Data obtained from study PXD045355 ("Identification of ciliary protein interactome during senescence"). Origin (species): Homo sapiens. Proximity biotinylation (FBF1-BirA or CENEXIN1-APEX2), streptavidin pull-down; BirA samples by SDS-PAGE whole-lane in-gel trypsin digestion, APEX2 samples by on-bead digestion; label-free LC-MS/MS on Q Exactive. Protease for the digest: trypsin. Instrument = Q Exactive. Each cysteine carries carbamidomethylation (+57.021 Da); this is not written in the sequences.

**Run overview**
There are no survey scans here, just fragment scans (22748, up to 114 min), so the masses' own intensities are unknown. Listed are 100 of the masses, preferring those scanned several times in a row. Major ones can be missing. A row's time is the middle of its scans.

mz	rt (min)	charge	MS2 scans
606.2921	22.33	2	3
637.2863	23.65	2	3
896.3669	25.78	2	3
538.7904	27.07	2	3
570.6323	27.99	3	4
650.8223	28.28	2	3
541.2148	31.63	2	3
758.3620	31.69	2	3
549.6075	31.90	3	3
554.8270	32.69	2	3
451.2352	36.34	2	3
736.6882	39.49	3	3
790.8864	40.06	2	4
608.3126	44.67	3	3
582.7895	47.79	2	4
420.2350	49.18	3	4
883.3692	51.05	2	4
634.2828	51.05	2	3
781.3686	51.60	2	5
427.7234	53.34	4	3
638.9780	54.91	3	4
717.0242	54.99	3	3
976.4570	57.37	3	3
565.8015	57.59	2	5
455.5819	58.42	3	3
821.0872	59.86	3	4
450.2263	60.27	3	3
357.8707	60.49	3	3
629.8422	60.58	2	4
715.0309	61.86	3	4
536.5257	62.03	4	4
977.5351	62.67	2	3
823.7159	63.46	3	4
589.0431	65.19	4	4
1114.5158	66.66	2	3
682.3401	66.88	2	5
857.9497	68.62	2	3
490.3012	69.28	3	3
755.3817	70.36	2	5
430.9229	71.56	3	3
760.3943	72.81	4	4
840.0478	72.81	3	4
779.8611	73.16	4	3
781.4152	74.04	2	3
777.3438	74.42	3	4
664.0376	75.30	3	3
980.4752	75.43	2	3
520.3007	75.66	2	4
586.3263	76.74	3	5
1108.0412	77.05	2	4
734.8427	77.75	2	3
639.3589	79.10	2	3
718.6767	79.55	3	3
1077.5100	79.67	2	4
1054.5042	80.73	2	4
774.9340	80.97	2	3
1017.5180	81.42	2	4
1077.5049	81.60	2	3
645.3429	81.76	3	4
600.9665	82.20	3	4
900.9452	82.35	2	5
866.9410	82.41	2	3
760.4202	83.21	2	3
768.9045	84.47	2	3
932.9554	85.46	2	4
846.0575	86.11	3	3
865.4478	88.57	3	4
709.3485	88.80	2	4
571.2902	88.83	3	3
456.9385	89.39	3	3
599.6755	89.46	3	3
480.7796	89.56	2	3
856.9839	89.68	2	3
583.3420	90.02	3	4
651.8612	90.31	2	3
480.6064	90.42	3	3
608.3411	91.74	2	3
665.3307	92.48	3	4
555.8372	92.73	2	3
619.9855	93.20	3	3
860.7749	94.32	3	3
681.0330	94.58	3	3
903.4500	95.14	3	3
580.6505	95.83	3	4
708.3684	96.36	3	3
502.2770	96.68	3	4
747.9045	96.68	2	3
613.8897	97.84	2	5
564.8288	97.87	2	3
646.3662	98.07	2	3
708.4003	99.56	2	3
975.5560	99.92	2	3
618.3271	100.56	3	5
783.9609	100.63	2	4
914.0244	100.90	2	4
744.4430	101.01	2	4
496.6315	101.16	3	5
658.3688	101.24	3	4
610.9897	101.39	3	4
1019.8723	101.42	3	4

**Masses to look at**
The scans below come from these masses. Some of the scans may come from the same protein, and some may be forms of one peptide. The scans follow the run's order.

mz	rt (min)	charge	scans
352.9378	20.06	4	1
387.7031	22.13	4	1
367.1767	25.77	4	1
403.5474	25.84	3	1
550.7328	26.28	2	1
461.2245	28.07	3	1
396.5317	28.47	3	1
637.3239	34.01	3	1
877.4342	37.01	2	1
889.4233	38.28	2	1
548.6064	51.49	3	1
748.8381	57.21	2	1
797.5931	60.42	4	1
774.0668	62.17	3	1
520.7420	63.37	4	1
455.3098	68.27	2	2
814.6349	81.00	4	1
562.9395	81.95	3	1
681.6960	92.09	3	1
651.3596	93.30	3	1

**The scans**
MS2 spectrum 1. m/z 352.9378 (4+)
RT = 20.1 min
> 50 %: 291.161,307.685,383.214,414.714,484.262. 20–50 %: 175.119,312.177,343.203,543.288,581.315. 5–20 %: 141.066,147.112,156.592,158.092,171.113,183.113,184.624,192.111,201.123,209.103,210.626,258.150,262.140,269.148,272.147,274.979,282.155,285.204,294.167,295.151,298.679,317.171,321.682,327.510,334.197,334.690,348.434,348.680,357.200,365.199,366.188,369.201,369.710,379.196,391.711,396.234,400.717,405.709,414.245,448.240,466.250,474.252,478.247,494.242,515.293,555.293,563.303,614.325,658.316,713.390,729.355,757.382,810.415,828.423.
Best hit: RKEEVADPTAHR
Match probability: 99%
Peak identities: 414.714 b7^2 | 383.214 y3 | 291.161 y5^2 | 484.262 y4 | 175.119 y1 | 312.177 y2 | 543.288 b4 | 581.315 y5 | 348.434 precursor-H2O^4 | 171.113 internal-VA | 357.200 b6^2 | 713.390 b6 | 282.155 y5-H2O^2 | 156.592 y2^2 | 209.103 internal-AH | 828.423 b7 | 414.245 b3 | 396.234 b3-H2O | 321.682 b5^2 | 295.151 y2-NH3 | 272.147 b4^2 | 366.188 y3-NH3 | 405.709 b7-H2O^2 | 563.303 y5-H2O | 192.111 y3^2 | 285.204 b2 | 466.250 y4-H2O | 810.415 b7-H2O | 515.293 a4 | 158.092 y1-NH3 | 294.167 y2-H2O

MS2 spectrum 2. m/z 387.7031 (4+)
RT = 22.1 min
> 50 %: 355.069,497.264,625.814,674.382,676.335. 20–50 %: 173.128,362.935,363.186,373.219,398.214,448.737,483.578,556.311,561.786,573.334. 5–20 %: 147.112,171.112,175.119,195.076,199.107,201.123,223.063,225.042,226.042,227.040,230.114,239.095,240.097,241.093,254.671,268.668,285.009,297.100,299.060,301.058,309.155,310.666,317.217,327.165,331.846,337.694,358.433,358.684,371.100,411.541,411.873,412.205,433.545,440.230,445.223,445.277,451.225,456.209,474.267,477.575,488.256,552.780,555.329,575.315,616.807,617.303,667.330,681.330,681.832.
Best hit: VPTQEPTHREPTR
Match probability: 99%
Peak identities: 676.335 y11^2 | 497.264 y8^2 | 625.814 y10^2 | 373.219 y3 | 561.786 y9^2 | 483.578 y12^3 | 398.214 y6^2 | 448.737 y7^2 | 363.186 y12^4 13C | 362.935 y12^4 | 171.112 internal-PT-CO | 617.303 y10-NH3^2 | 552.780 y9-H2O^2 | 230.114 internal-TQ | 667.330 y11-H2O^2 | 175.119 y1 | 488.256 y8-H2O^2 | 616.807 y10-H2O^2 | 451.225 y11^3 | 331.846 y8^3 | 309.155 internal-PTQ-H2O | 199.107 internal-PT | 456.209 internal-PTQE | 327.165 internal-PTQ

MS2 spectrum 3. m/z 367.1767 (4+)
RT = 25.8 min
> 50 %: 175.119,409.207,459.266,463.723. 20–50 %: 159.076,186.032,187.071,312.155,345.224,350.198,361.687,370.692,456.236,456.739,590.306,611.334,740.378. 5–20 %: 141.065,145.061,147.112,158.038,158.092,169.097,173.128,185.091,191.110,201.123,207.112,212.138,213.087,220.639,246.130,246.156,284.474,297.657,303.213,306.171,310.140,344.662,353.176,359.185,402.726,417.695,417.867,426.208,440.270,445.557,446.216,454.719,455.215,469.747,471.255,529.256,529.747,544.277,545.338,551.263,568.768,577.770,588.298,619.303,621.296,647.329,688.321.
Best hit: VDPPMGEEGNHKR
Match probability: 99%
Peak identities: 409.207 b4 | 463.723 y8^2 | 175.119 y1 | 361.687 y6-H2O^2 | 611.334 y5 | 312.155 b3 | 740.378 y6 | 370.692 y6^2 | 187.071 internal-GE | 159.076 internal-GE-CO | 440.270 y3 | 303.213 y2 | 426.208 y7-H2O^2 | 306.171 y5^2 | 417.867 y11^3 | 577.770 y10^2 | 455.215 y8-NH3^2 | 454.719 y8-H2O^2 | 310.140 internal-DPP | 220.639 y3^2 | 185.091 internal-DP-CO | 213.087 internal-DP | 297.657 y5-NH3^2 | 568.768 y10-H2O^2 | 158.092 y1-NH3

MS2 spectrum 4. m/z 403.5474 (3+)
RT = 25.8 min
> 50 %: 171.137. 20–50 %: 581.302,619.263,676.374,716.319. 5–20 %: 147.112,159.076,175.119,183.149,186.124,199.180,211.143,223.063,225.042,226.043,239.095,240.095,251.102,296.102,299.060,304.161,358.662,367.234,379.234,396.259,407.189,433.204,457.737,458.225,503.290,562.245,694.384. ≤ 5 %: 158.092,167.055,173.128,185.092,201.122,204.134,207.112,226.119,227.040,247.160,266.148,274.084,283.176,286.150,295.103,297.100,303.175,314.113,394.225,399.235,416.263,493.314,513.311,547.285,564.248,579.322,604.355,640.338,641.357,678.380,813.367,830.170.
Best hit: GKPLPPGEEER
Match probability: 99%
Peak identities: 716.319 y6 | 619.263 y5 | 396.259 b4 | 175.119 y1 | 407.189 y7^2 | 379.234 b4-NH3 | 358.662 y6^2 | 304.161 y2 | 186.124 b2 | 433.204 y3 | 562.245 y4 | 493.314 b5 | 286.150 y2-H2O | 813.367 y7 | 283.176 b3 | 247.160 b5^2 | 158.092 y1-NH3 | 266.148 b3-NH3

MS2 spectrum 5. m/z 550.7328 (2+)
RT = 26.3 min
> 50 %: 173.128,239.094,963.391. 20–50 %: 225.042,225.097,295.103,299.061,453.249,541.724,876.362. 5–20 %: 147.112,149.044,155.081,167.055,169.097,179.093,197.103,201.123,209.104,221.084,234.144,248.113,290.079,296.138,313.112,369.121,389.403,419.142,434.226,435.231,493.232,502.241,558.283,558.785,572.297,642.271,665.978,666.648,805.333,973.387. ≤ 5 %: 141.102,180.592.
Best hit: HSAYSYCGR
Match probability: 99%
Peak identities: 963.391 y8 | 876.362 y7 | 541.724 precursor-H2O^2 | 225.097 b2 | 805.333 y6 | 642.271 y5 | 197.103 a2 | 296.138 b3

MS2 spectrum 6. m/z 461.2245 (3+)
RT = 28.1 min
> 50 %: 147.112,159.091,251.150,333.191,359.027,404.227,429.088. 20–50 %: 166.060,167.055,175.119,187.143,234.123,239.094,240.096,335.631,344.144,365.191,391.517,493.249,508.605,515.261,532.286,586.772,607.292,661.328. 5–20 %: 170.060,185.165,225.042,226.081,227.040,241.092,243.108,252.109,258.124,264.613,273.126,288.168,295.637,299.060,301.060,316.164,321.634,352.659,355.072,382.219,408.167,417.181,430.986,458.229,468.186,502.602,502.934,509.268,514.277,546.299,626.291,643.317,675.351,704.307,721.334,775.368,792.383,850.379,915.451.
Best hit: IHNQNNEQAWK
Match probability: 99%
Peak identities: 333.191 y2 | 251.150 b2 | 404.227 y3 | 159.091 immonium W | 147.112 y1 | 515.261 y4-NH3 | 365.191 b3 | 532.286 y4 | 607.292 b5 | 661.328 y5 | 493.249 b4 | 643.317 y5-H2O | 352.659 b6-NH3^2 | 514.277 y4-H2O | 252.109 internal-HN | 775.368 y6 | 704.307 b6-NH3 | 295.637 b5-NH3^2 | 243.108 internal-NQ | 721.334 b6 | 258.124 internal-AW | 316.164 y2-NH3 | 850.379 b7 | 417.181 b7-NH3^2

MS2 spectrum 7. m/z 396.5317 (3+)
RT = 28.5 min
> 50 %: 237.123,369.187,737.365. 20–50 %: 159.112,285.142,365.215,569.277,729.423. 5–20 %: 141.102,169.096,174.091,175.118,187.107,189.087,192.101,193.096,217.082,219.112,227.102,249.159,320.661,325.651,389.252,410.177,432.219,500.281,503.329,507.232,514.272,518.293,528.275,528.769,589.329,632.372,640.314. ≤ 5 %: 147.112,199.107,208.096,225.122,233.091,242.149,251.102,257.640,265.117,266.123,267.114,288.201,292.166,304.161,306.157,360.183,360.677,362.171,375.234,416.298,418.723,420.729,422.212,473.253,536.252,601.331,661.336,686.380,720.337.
Best hit: TYSVPAHQER
Match probability: 99%
Peak identities: 369.187 y6^2 | 237.123 a2 | 737.365 y6 | 159.112 internal-SV-CO | 285.142 y4^2 | 569.277 y4 | 640.314 y5 | 175.118 y1 | 432.219 y3 | 320.661 y5^2 | 141.102 internal-PA-CO | 187.107 internal-SV | 507.232 b9^2 | 169.096 internal-PA | 304.161 y2 | 266.123 internal-HQ | 360.183 y6-H2O^2 | 360.677 y6-NH3^2 | 265.117 b2 | 418.723 y7^2 | 251.102 internal-YS | 720.337 y6-NH3 | 233.091 internal-YS-H2O | 306.157 internal-PAH
Likely co-fragmented peptide: LQSEPESIRK [z=3] - 147.112 y1 | 242.149 b2 | 416.298 y3 | 503.329 y4 | 632.372 y5 | 729.423 y6

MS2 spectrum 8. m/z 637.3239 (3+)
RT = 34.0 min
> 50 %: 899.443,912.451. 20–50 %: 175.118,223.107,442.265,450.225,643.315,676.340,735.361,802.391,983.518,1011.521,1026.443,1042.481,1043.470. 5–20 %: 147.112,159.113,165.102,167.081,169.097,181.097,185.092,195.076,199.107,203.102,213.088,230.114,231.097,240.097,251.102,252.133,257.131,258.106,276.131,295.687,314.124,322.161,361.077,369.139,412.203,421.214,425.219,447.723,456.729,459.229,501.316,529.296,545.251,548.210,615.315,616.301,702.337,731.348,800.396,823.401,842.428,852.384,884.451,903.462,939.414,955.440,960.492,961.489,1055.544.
Best hit: RSSQPSPTAVPASDSPPTK
Match probability: 99%
Peak identities: 899.443 y9 | 912.451 b9 | 450.225 y9^2 | 442.265 y4 | 1011.521 b10 | 643.315 b6 | 802.391 y8 | 983.518 a10 | 447.723 b9-H2O^2 | 459.229 b4 | 529.296 y5 | 412.203 b8-H2O^2 | 731.348 y7 | 456.729 b9^2 | 823.401 b8-H2O | 884.451 a9 | 421.214 b8^2 | 615.315 a6 | 147.112 y1 | 181.097 internal-PT-H2O | 322.161 b6^2 | 185.092 internal-PS | 199.107 internal-PT | 169.097 internal-PA | 167.081 internal-PS-H2O

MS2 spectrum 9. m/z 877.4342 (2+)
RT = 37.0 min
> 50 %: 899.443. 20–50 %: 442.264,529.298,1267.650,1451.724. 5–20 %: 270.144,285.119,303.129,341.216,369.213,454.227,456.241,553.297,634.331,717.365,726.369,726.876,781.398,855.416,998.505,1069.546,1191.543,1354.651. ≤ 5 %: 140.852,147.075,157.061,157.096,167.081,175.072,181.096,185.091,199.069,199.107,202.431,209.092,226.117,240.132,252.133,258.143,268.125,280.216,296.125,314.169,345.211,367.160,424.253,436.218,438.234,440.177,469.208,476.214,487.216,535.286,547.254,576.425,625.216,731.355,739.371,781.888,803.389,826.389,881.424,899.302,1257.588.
Relative to scan 8, this peptide measures about 156.10 Da lighter. Recurring here: that scan's y4, y5, y7 and y9. Shifted by that mass: scan 8's b4 to 303.129 (b3 here), b6 to 487.216 (b5 here), b10 to 855.416 (b9 here).
Best hit: SSQPSPTAVPASDSPPTK
Match probability: 99%
Peak identities: 899.443 y9 | 1267.650 y13 | 442.264 y4 | 1451.724 y15 | 529.298 y5 | 634.331 y13^2 | 553.297 internal-PSPTAV | 998.505 y10 | 369.213 internal-PTAV | 285.119 b3-H2O | 726.876 y15^2 13C | 1069.546 y11 | 270.144 internal-PTA | 303.129 b3 | 726.369 y15^2 | 781.398 y16-H2O^2 | 855.416 b9 | 454.227 internal-PSPTA | 717.365 y15-H2O^2 | 781.888 y16-NH3^2 | 185.091 internal-PS | 345.211 y3 | 252.133 internal-PTA-H2O | 535.286 y11^2 | 881.424 y9-H2O | 424.253 y4-H2O | 487.216 b5 | 226.117 internal-QP | 157.096 internal-PS-CO | 469.208 b5-H2O | 157.061 b2-H2O | 731.355 y7 | 175.072 b2 | 199.107 internal-PT | 167.081 internal-PS-H2O | 181.096 internal-PT-H2O | 147.075 a2

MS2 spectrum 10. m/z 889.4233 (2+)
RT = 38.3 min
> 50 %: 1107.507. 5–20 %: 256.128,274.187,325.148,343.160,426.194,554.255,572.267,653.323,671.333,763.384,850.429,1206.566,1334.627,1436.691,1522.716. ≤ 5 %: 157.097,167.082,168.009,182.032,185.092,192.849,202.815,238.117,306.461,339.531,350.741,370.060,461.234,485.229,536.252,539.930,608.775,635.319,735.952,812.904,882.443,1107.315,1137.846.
Best hit: SPASTQVPCSSTTAEVR
Match probability: 99%
Peak identities: 1107.507 y10 | 1206.566 y11 | 671.333 b7 | 256.128 b3 | 554.255 y10^2 | 572.267 b6 | 653.323 b7-H2O | 325.148 b4-H2O | 1334.627 y12 | 274.187 y2 | 343.160 b4 | 850.429 y8 | 1522.716 y14 | 763.384 y7 | 426.194 b5-H2O | 185.092 b2 | 238.117 b3-H2O | 157.097 a2 | 167.082 b2-H2O

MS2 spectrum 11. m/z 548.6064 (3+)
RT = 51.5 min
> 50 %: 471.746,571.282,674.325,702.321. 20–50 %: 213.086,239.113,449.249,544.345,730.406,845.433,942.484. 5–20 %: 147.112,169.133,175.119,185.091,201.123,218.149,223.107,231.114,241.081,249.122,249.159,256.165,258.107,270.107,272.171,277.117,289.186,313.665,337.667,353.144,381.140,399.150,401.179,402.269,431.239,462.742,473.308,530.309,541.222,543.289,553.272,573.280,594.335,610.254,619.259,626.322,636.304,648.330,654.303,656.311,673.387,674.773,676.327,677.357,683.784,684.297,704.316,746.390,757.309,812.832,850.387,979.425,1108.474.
Best hit: ERDLGMPDGEAALAAK
Match probability: 99%
Peak identities: 702.321 b6 | 674.325 a6 | 571.282 b5 | 471.746 y10^2 | 845.433 y9 | 213.086 internal-PD | 730.406 y8 | 544.345 y6 | 942.484 y10 | 289.186 y3 | 147.112 y1 | 473.308 y5 | 185.091 internal-PD-CO | 218.149 y2 | 399.150 internal-PDGE | 249.122 b4-NH3^2 | 402.269 y4 | 270.107 internal-PDG | 462.742 y10-H2O^2 | 543.289 a5 | 201.123 y2-NH3 | 401.179 b3 | 541.222 internal-PDGEAA | 256.165 internal-AAL | 553.272 b5-H2O | 673.387 y7 | 258.107 internal-GEA
Likely co-fragmented peptide: HTPLVEFEEEESDKRESE [z=4] - 239.113 b2 | 449.249 b4 | 648.330 y5 | 677.357 b6 | 850.387 y7 | 979.425 y8 | 1108.474 y9

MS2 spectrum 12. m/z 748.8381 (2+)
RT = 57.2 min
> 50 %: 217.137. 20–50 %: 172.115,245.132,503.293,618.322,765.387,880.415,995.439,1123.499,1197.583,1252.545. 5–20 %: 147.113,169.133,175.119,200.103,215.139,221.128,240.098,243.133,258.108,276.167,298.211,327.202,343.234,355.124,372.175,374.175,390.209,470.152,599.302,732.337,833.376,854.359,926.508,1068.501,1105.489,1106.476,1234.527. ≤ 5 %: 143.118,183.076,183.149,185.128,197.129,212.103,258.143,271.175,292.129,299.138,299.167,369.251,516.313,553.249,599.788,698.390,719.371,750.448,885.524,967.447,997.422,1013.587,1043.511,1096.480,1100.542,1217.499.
Best hit: MIEQDDFDINTR
Match probability: 99%
Peak identities: 217.137 a2 | 1252.545 y10 | 995.439 y8 | 503.293 y4 | 1123.499 y9 | 245.132 b2 | 765.387 y6 | 880.415 y7 | 618.322 y5 | 390.209 y3 | 240.098 internal-EQ-H2O | 243.133 internal-IE | 1106.476 y9-NH3 | 1234.527 y10-H2O | 175.119 y1 | 215.139 internal-IE-CO | 374.175 b3 | 276.167 y2 | 258.108 internal-EQ | 1105.489 y9-H2O | 553.249 y9-H2O^2

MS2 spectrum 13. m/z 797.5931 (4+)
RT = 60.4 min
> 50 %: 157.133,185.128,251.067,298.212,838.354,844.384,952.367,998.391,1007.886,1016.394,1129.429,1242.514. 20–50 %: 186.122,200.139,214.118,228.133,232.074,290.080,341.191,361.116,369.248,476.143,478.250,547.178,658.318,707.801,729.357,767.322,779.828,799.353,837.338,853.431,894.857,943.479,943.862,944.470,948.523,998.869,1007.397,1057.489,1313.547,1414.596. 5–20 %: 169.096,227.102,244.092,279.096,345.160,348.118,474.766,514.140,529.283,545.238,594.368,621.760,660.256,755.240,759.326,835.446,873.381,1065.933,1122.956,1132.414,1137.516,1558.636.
Best hit: ALLACEADVNVQDDDGSTALMCACEHGHK
Match probability: 99%
Peak identities: 1129.429 y9 | 1007.886 y18-NH3^2 | 185.128 b2 | 952.367 y17^2 | 844.384 b8 | 998.391 y8 | 157.133 a2 | 298.212 b3 | 1242.514 y10 | 1016.394 y18^2 | 838.354 y7 | 476.143 internal-CEAD | 779.828 y14^2 | 361.116 internal-ACE | 767.322 y6 | 214.118 internal-VN | 1313.547 y11 | 1057.489 b10 | 894.857 y16^2 | 1007.397 y18-H2O^2 | 341.191 y3 | 837.338 y15^2 | 478.250 y4 | 369.248 b4 | 228.133 internal-VQ | 200.139 internal-VQ-CO | 290.080 internal-CE | 186.122 internal-VN-CO | 943.862 y17-NH3^2 | 729.357 b7 | 658.318 b6 | 232.074 internal-AC | 1414.596 y12 | 707.801 y12^2 | 1122.956 y20^2 | 1065.933 y19^2 | 621.760 y10^2 | 345.160 internal-LAC | 1558.636 y14 | 529.283 b5 | 244.092 internal-QD

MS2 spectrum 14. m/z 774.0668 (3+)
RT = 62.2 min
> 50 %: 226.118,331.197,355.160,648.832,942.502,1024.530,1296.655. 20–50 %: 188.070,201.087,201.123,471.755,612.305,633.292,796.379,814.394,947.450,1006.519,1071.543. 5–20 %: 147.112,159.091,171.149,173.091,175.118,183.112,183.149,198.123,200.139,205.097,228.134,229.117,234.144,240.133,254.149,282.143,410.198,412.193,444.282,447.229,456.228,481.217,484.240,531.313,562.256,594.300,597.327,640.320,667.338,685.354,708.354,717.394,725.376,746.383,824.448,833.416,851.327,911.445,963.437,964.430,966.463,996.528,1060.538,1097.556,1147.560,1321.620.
Best hit: EAVQKEEPIPQEPQWSLPSK
Match probability: 99%
Peak identities: 942.502 y8 | 226.118 internal-PQ | 355.160 internal-PQE | 331.197 y3 | 648.832 y11^2 | 1296.655 y11 | 1024.530 b9 | 814.394 b7 | 1071.543 y9 | 796.379 b7-H2O | 201.123 internal-SL | 1006.519 b9-H2O | 201.087 b2 | 471.755 y8^2 | 717.394 y6 | 198.123 internal-PQ-CO | 228.134 internal-VQ | 484.240 internal-KEEP | 911.445 b8 | 640.320 y11-NH3^2 | 444.282 y4 | 531.313 y5 | 200.139 internal-VQ-CO | 147.112 y1 | 456.228 b8^2 | 685.354 b6 | 282.143 b3-H2O | 173.091 a2 | 159.091 immonium W | 667.338 b6-H2O | 234.144 y2 | 996.528 a9 | 183.112 internal-SL-H2O | 410.198 b4-H2O

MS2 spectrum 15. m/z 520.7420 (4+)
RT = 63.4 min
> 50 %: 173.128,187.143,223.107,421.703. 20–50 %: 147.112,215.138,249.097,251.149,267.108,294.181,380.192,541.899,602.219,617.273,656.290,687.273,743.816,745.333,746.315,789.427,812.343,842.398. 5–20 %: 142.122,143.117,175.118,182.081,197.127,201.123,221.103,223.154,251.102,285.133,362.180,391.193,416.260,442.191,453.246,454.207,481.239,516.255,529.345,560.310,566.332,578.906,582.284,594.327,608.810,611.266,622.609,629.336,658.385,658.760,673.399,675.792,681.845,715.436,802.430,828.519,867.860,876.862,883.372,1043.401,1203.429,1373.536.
Best hit: ITLEHLGICCHEYCFK
Match probability: 99%
Peak identities: 187.143 a2 | 687.273 y10^2 | 541.899 y12^3 | 215.138 b2 | 743.816 y11^2 | 267.108 internal-EH | 656.290 y15^3 | 380.192 internal-LEH | 812.343 y12^2 | 249.097 internal-EH-H2O | 251.149 internal-HL | 746.315 y5 | 147.112 y1 | 617.273 y4 | 294.181 y2 | 602.219 y8^2 | 223.154 internal-HL-CO | 883.372 y6 | 1373.536 y10 | 454.207 y3 | 622.609 y14^3 | 481.239 internal-TLEH | 1203.429 y8 | 876.862 y13^2 | 1043.401 y7 | 362.180 internal-LEH-H2O | 594.327 b5 | 867.860 y13-H2O^2 | 442.191 y6^2 | 566.332 a5 | 197.127 b2-H2O | 658.760 y9^2

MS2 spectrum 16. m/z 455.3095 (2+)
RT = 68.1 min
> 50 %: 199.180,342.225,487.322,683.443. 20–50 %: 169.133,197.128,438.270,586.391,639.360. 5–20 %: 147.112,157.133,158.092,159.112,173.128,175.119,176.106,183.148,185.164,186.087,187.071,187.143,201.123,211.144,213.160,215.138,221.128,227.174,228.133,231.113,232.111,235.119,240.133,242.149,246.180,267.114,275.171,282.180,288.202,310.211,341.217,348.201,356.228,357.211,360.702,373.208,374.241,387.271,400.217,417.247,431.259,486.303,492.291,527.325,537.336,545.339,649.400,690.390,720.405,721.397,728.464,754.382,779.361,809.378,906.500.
Best hit: LIPVLQVK
Match probability: 99%
Peak identities: 342.225 y6^2 | 683.443 y6 | 199.180 a2 | 487.322 y4 | 169.133 internal-PV-CO | 586.391 y5 | 197.128 internal-PV | 438.270 internal-PVLQ | 242.149 internal-LQ | 246.180 y2 | 537.336 internal-PVLQV | 185.164 internal-VL-CO | 147.112 y1 | 227.174 b2 | 341.217 internal-VLQ | 310.211 internal-IPV | 374.241 y3 | 357.211 y3-NH3 | 211.144 internal-IP | 183.148 internal-IP-CO | 213.160 internal-VL | 356.228 y3-H2O | 228.133 internal-QV

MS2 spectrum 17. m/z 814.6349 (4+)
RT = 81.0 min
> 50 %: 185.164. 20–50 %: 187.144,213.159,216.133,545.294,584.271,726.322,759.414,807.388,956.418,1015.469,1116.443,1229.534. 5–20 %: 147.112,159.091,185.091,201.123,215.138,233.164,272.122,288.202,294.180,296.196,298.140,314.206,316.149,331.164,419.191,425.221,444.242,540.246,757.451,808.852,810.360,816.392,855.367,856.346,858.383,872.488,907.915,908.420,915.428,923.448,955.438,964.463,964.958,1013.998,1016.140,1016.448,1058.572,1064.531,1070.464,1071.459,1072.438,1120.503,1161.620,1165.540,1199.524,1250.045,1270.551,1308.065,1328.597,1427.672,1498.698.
Best hit: LVTISKDPYEACDGAHAVVICTEWDMFK
Match probability: 99%
Peak identities: 185.164 a2 | 213.159 b2 | 956.418 y7 | 187.144 internal-TI-CO | 1116.443 y8 | 216.133 internal-SK | 726.322 y5 | 1229.534 y9 | 1328.597 y10 | 1250.045 y21^2 | 314.206 b3 | 964.958 b18^2 13C | 425.221 y3 | 540.246 y4 | 294.180 y2 | 1013.998 b19^2 | 147.112 y1 | 757.451 b7 | 964.463 b18^2 | 855.367 y6 | 1427.672 y11 | 159.091 immonium W | 215.138 internal-TI | 1498.698 y12 | 296.196 b3-H2O | 201.123 internal-VT | 444.242 internal-ISKD

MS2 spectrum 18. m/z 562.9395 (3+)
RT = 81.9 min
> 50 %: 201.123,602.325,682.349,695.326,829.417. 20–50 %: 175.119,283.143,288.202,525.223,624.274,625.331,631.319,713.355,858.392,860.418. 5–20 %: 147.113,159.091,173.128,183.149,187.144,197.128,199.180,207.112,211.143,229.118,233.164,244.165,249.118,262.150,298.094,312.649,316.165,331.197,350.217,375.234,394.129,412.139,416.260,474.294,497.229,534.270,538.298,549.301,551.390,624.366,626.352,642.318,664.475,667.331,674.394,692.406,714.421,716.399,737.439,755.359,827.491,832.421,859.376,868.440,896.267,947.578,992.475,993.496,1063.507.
Best hit: HCNIVAYFGSYLSR
Match probability: 99%
Peak identities: 682.349 y6 | 695.326 b6 | 829.417 y7 | 525.223 b4 | 175.119 y1 | 858.392 b7 | 625.331 y5 | 412.139 b3 | 1063.507 y9 | 497.229 a4 | 992.475 y8 | 538.298 y4 | 262.150 y2 | 298.094 b2 | 375.234 y3 | 394.129 b3-H2O | 312.649 b5^2 | 667.331 a6
Likely co-fragmented peptide: RQELDAFLAQALSPK [z=3] - 147.113 y1 | 244.165 y2 | 331.197 y3 | 642.318 b5 | 713.355 b6 | 827.491 y8 | 860.418 b7

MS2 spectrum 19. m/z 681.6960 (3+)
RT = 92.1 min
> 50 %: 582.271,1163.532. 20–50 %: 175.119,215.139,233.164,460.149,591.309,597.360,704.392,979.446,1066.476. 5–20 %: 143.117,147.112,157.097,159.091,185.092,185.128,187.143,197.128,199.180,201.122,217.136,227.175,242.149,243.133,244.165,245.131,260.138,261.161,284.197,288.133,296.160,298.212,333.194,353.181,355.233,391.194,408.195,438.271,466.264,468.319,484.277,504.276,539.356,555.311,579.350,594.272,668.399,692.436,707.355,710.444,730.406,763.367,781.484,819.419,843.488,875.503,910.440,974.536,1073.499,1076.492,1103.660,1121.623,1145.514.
Best hit: EIAGLLLAVPSCDISLTDR
Match probability: 99%
Peak identities: 1163.532 y10 | 582.271 y10^2 | 591.309 y5 | 1066.476 y9 | 704.392 y6 | 175.119 y1 | 979.446 y8 | 597.360 b6 | 215.139 a2 | 460.149 internal-PSCD | 466.264 b5-H2O | 819.419 y7 | 579.350 b6-H2O | 353.181 b4-H2O | 504.276 y4 | 484.277 b5 | 355.233 internal-IAGL | 197.128 internal-VP | 710.444 b7 | 781.484 b8 | 185.092 internal-PS | 243.133 b2 | 1145.514 y10-H2O | 296.160 y5^2 | 242.149 internal-IAG | 227.175 internal-LL | 201.122 internal-IS | 391.194 y3 | 157.097 internal-PS-CO | 298.212 internal-LLA | 692.436 b7-H2O | 284.197 internal-GLL | 185.128 internal-IA | 199.180 internal-LL-CO

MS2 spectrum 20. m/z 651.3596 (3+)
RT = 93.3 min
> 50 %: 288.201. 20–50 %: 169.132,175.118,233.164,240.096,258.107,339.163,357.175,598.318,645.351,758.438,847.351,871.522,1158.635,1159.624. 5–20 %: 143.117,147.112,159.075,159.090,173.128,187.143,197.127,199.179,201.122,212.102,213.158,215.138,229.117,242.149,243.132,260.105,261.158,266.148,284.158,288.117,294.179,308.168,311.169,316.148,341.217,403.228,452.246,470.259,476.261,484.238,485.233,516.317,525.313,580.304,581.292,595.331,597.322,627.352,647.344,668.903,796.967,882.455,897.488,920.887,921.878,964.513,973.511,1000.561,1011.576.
Best hit: EQVLQPVSAELLELDIR
Match probability: 99%
Peak identities: 288.201 y2 | 758.438 y6 | 645.351 y5 | 1158.635 y10 | 339.163 b3-H2O | 175.118 y1 | 598.318 b5 | 240.096 b2-H2O | 258.107 b2 | 169.132 internal-PV-CO | 357.175 b3 | 871.522 y7 | 201.122 internal-LD-CO | 452.246 b4-H2O | 516.317 y4 | 215.138 internal-EL-CO | 242.149 internal-LQ | 197.127 internal-PV | 341.217 internal-QVL | 243.132 internal-EL | 484.238 internal-PVSAE | 470.259 b4 | 288.117 internal-SAE | 403.228 y3 | 580.304 b5-H2O | 229.117 internal-LD | 266.148 internal-PVS-H2O | 159.075 internal-SA | 581.292 b5-NH3 | 284.158 internal-PVS | 1000.561 y8 | 213.158 internal-VL | 597.322 internal-PVSAEL

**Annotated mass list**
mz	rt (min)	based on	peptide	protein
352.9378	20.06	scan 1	RKEEVADPTAHR	KANK2
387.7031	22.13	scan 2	VPTQEPTHREPTR	KANK2
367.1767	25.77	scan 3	VDPPMGEEGNHKR	LARP1
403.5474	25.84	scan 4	GKPLPPGEEER	ZNF185
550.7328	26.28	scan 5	HSAYSYCGR	KANK2
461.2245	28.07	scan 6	IHNQNNEQAWK	HCCS
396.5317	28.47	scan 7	TYSVPAHQER	HCCS
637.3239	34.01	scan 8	RSSQPSPTAVPASDSPPTK	MAP7D1
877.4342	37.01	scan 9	SSQPSPTAVPASDSPPTK	MAP7D1
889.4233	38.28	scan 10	SPASTQVPCSSTTAEVR	C2CD3
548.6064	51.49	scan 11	ERDLGMPDGEAALAAK	KANK2
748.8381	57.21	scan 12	MIEQDDFDINTR	GNE
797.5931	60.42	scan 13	ALLACEADVNVQDDDGSTALMCACEHGHK	KANK2
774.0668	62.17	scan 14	EAVQKEEPIPQEPQWSLPSK	MAP7D1
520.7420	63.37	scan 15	ITLEHLGICCHEYCFK	ZNF185
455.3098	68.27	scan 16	LIPVLQVK	KANK2
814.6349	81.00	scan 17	LVTISKDPYEACDGAHAVVICTEWDMFK	UGDH
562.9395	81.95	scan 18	HCNIVAYFGSYLSR	MAP4K5
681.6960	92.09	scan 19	EIAGLLLAVPSCDISLTDR	KANK2
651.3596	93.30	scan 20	EQVLQPVSAELLELDIR	GNL1

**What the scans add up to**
- Scans 1, 2, 5, 11, 13, 16 and 19: 7 peptides of KN motif and ankyrin repeat domain-containing protein 2 (KANK2, Q63ZY3). These scans cover residues 97-105, 208-215, 273-288, 447-459, 485-496 and 757-804 of its 851 residues.
- Scans 4 and 15: 2 peptides of Zinc finger protein 185 (ZNF185, O15231). These scans cover residues 12-22 and 642-657 of its 689 residues.
- Scans 6 and 7: 2 peptides of Holocytochrome c-type synthase (HCCS, P53701). These scans cover residues 50-59 and 153-163 of its 268 residues.
- Scans 8, 9 and 14: 3 peptides of MAP7 domain-containing protein 1 (MAP7D1, Q3KQU3). These scans cover residues 111-129 and 759-778 of its 841 residues.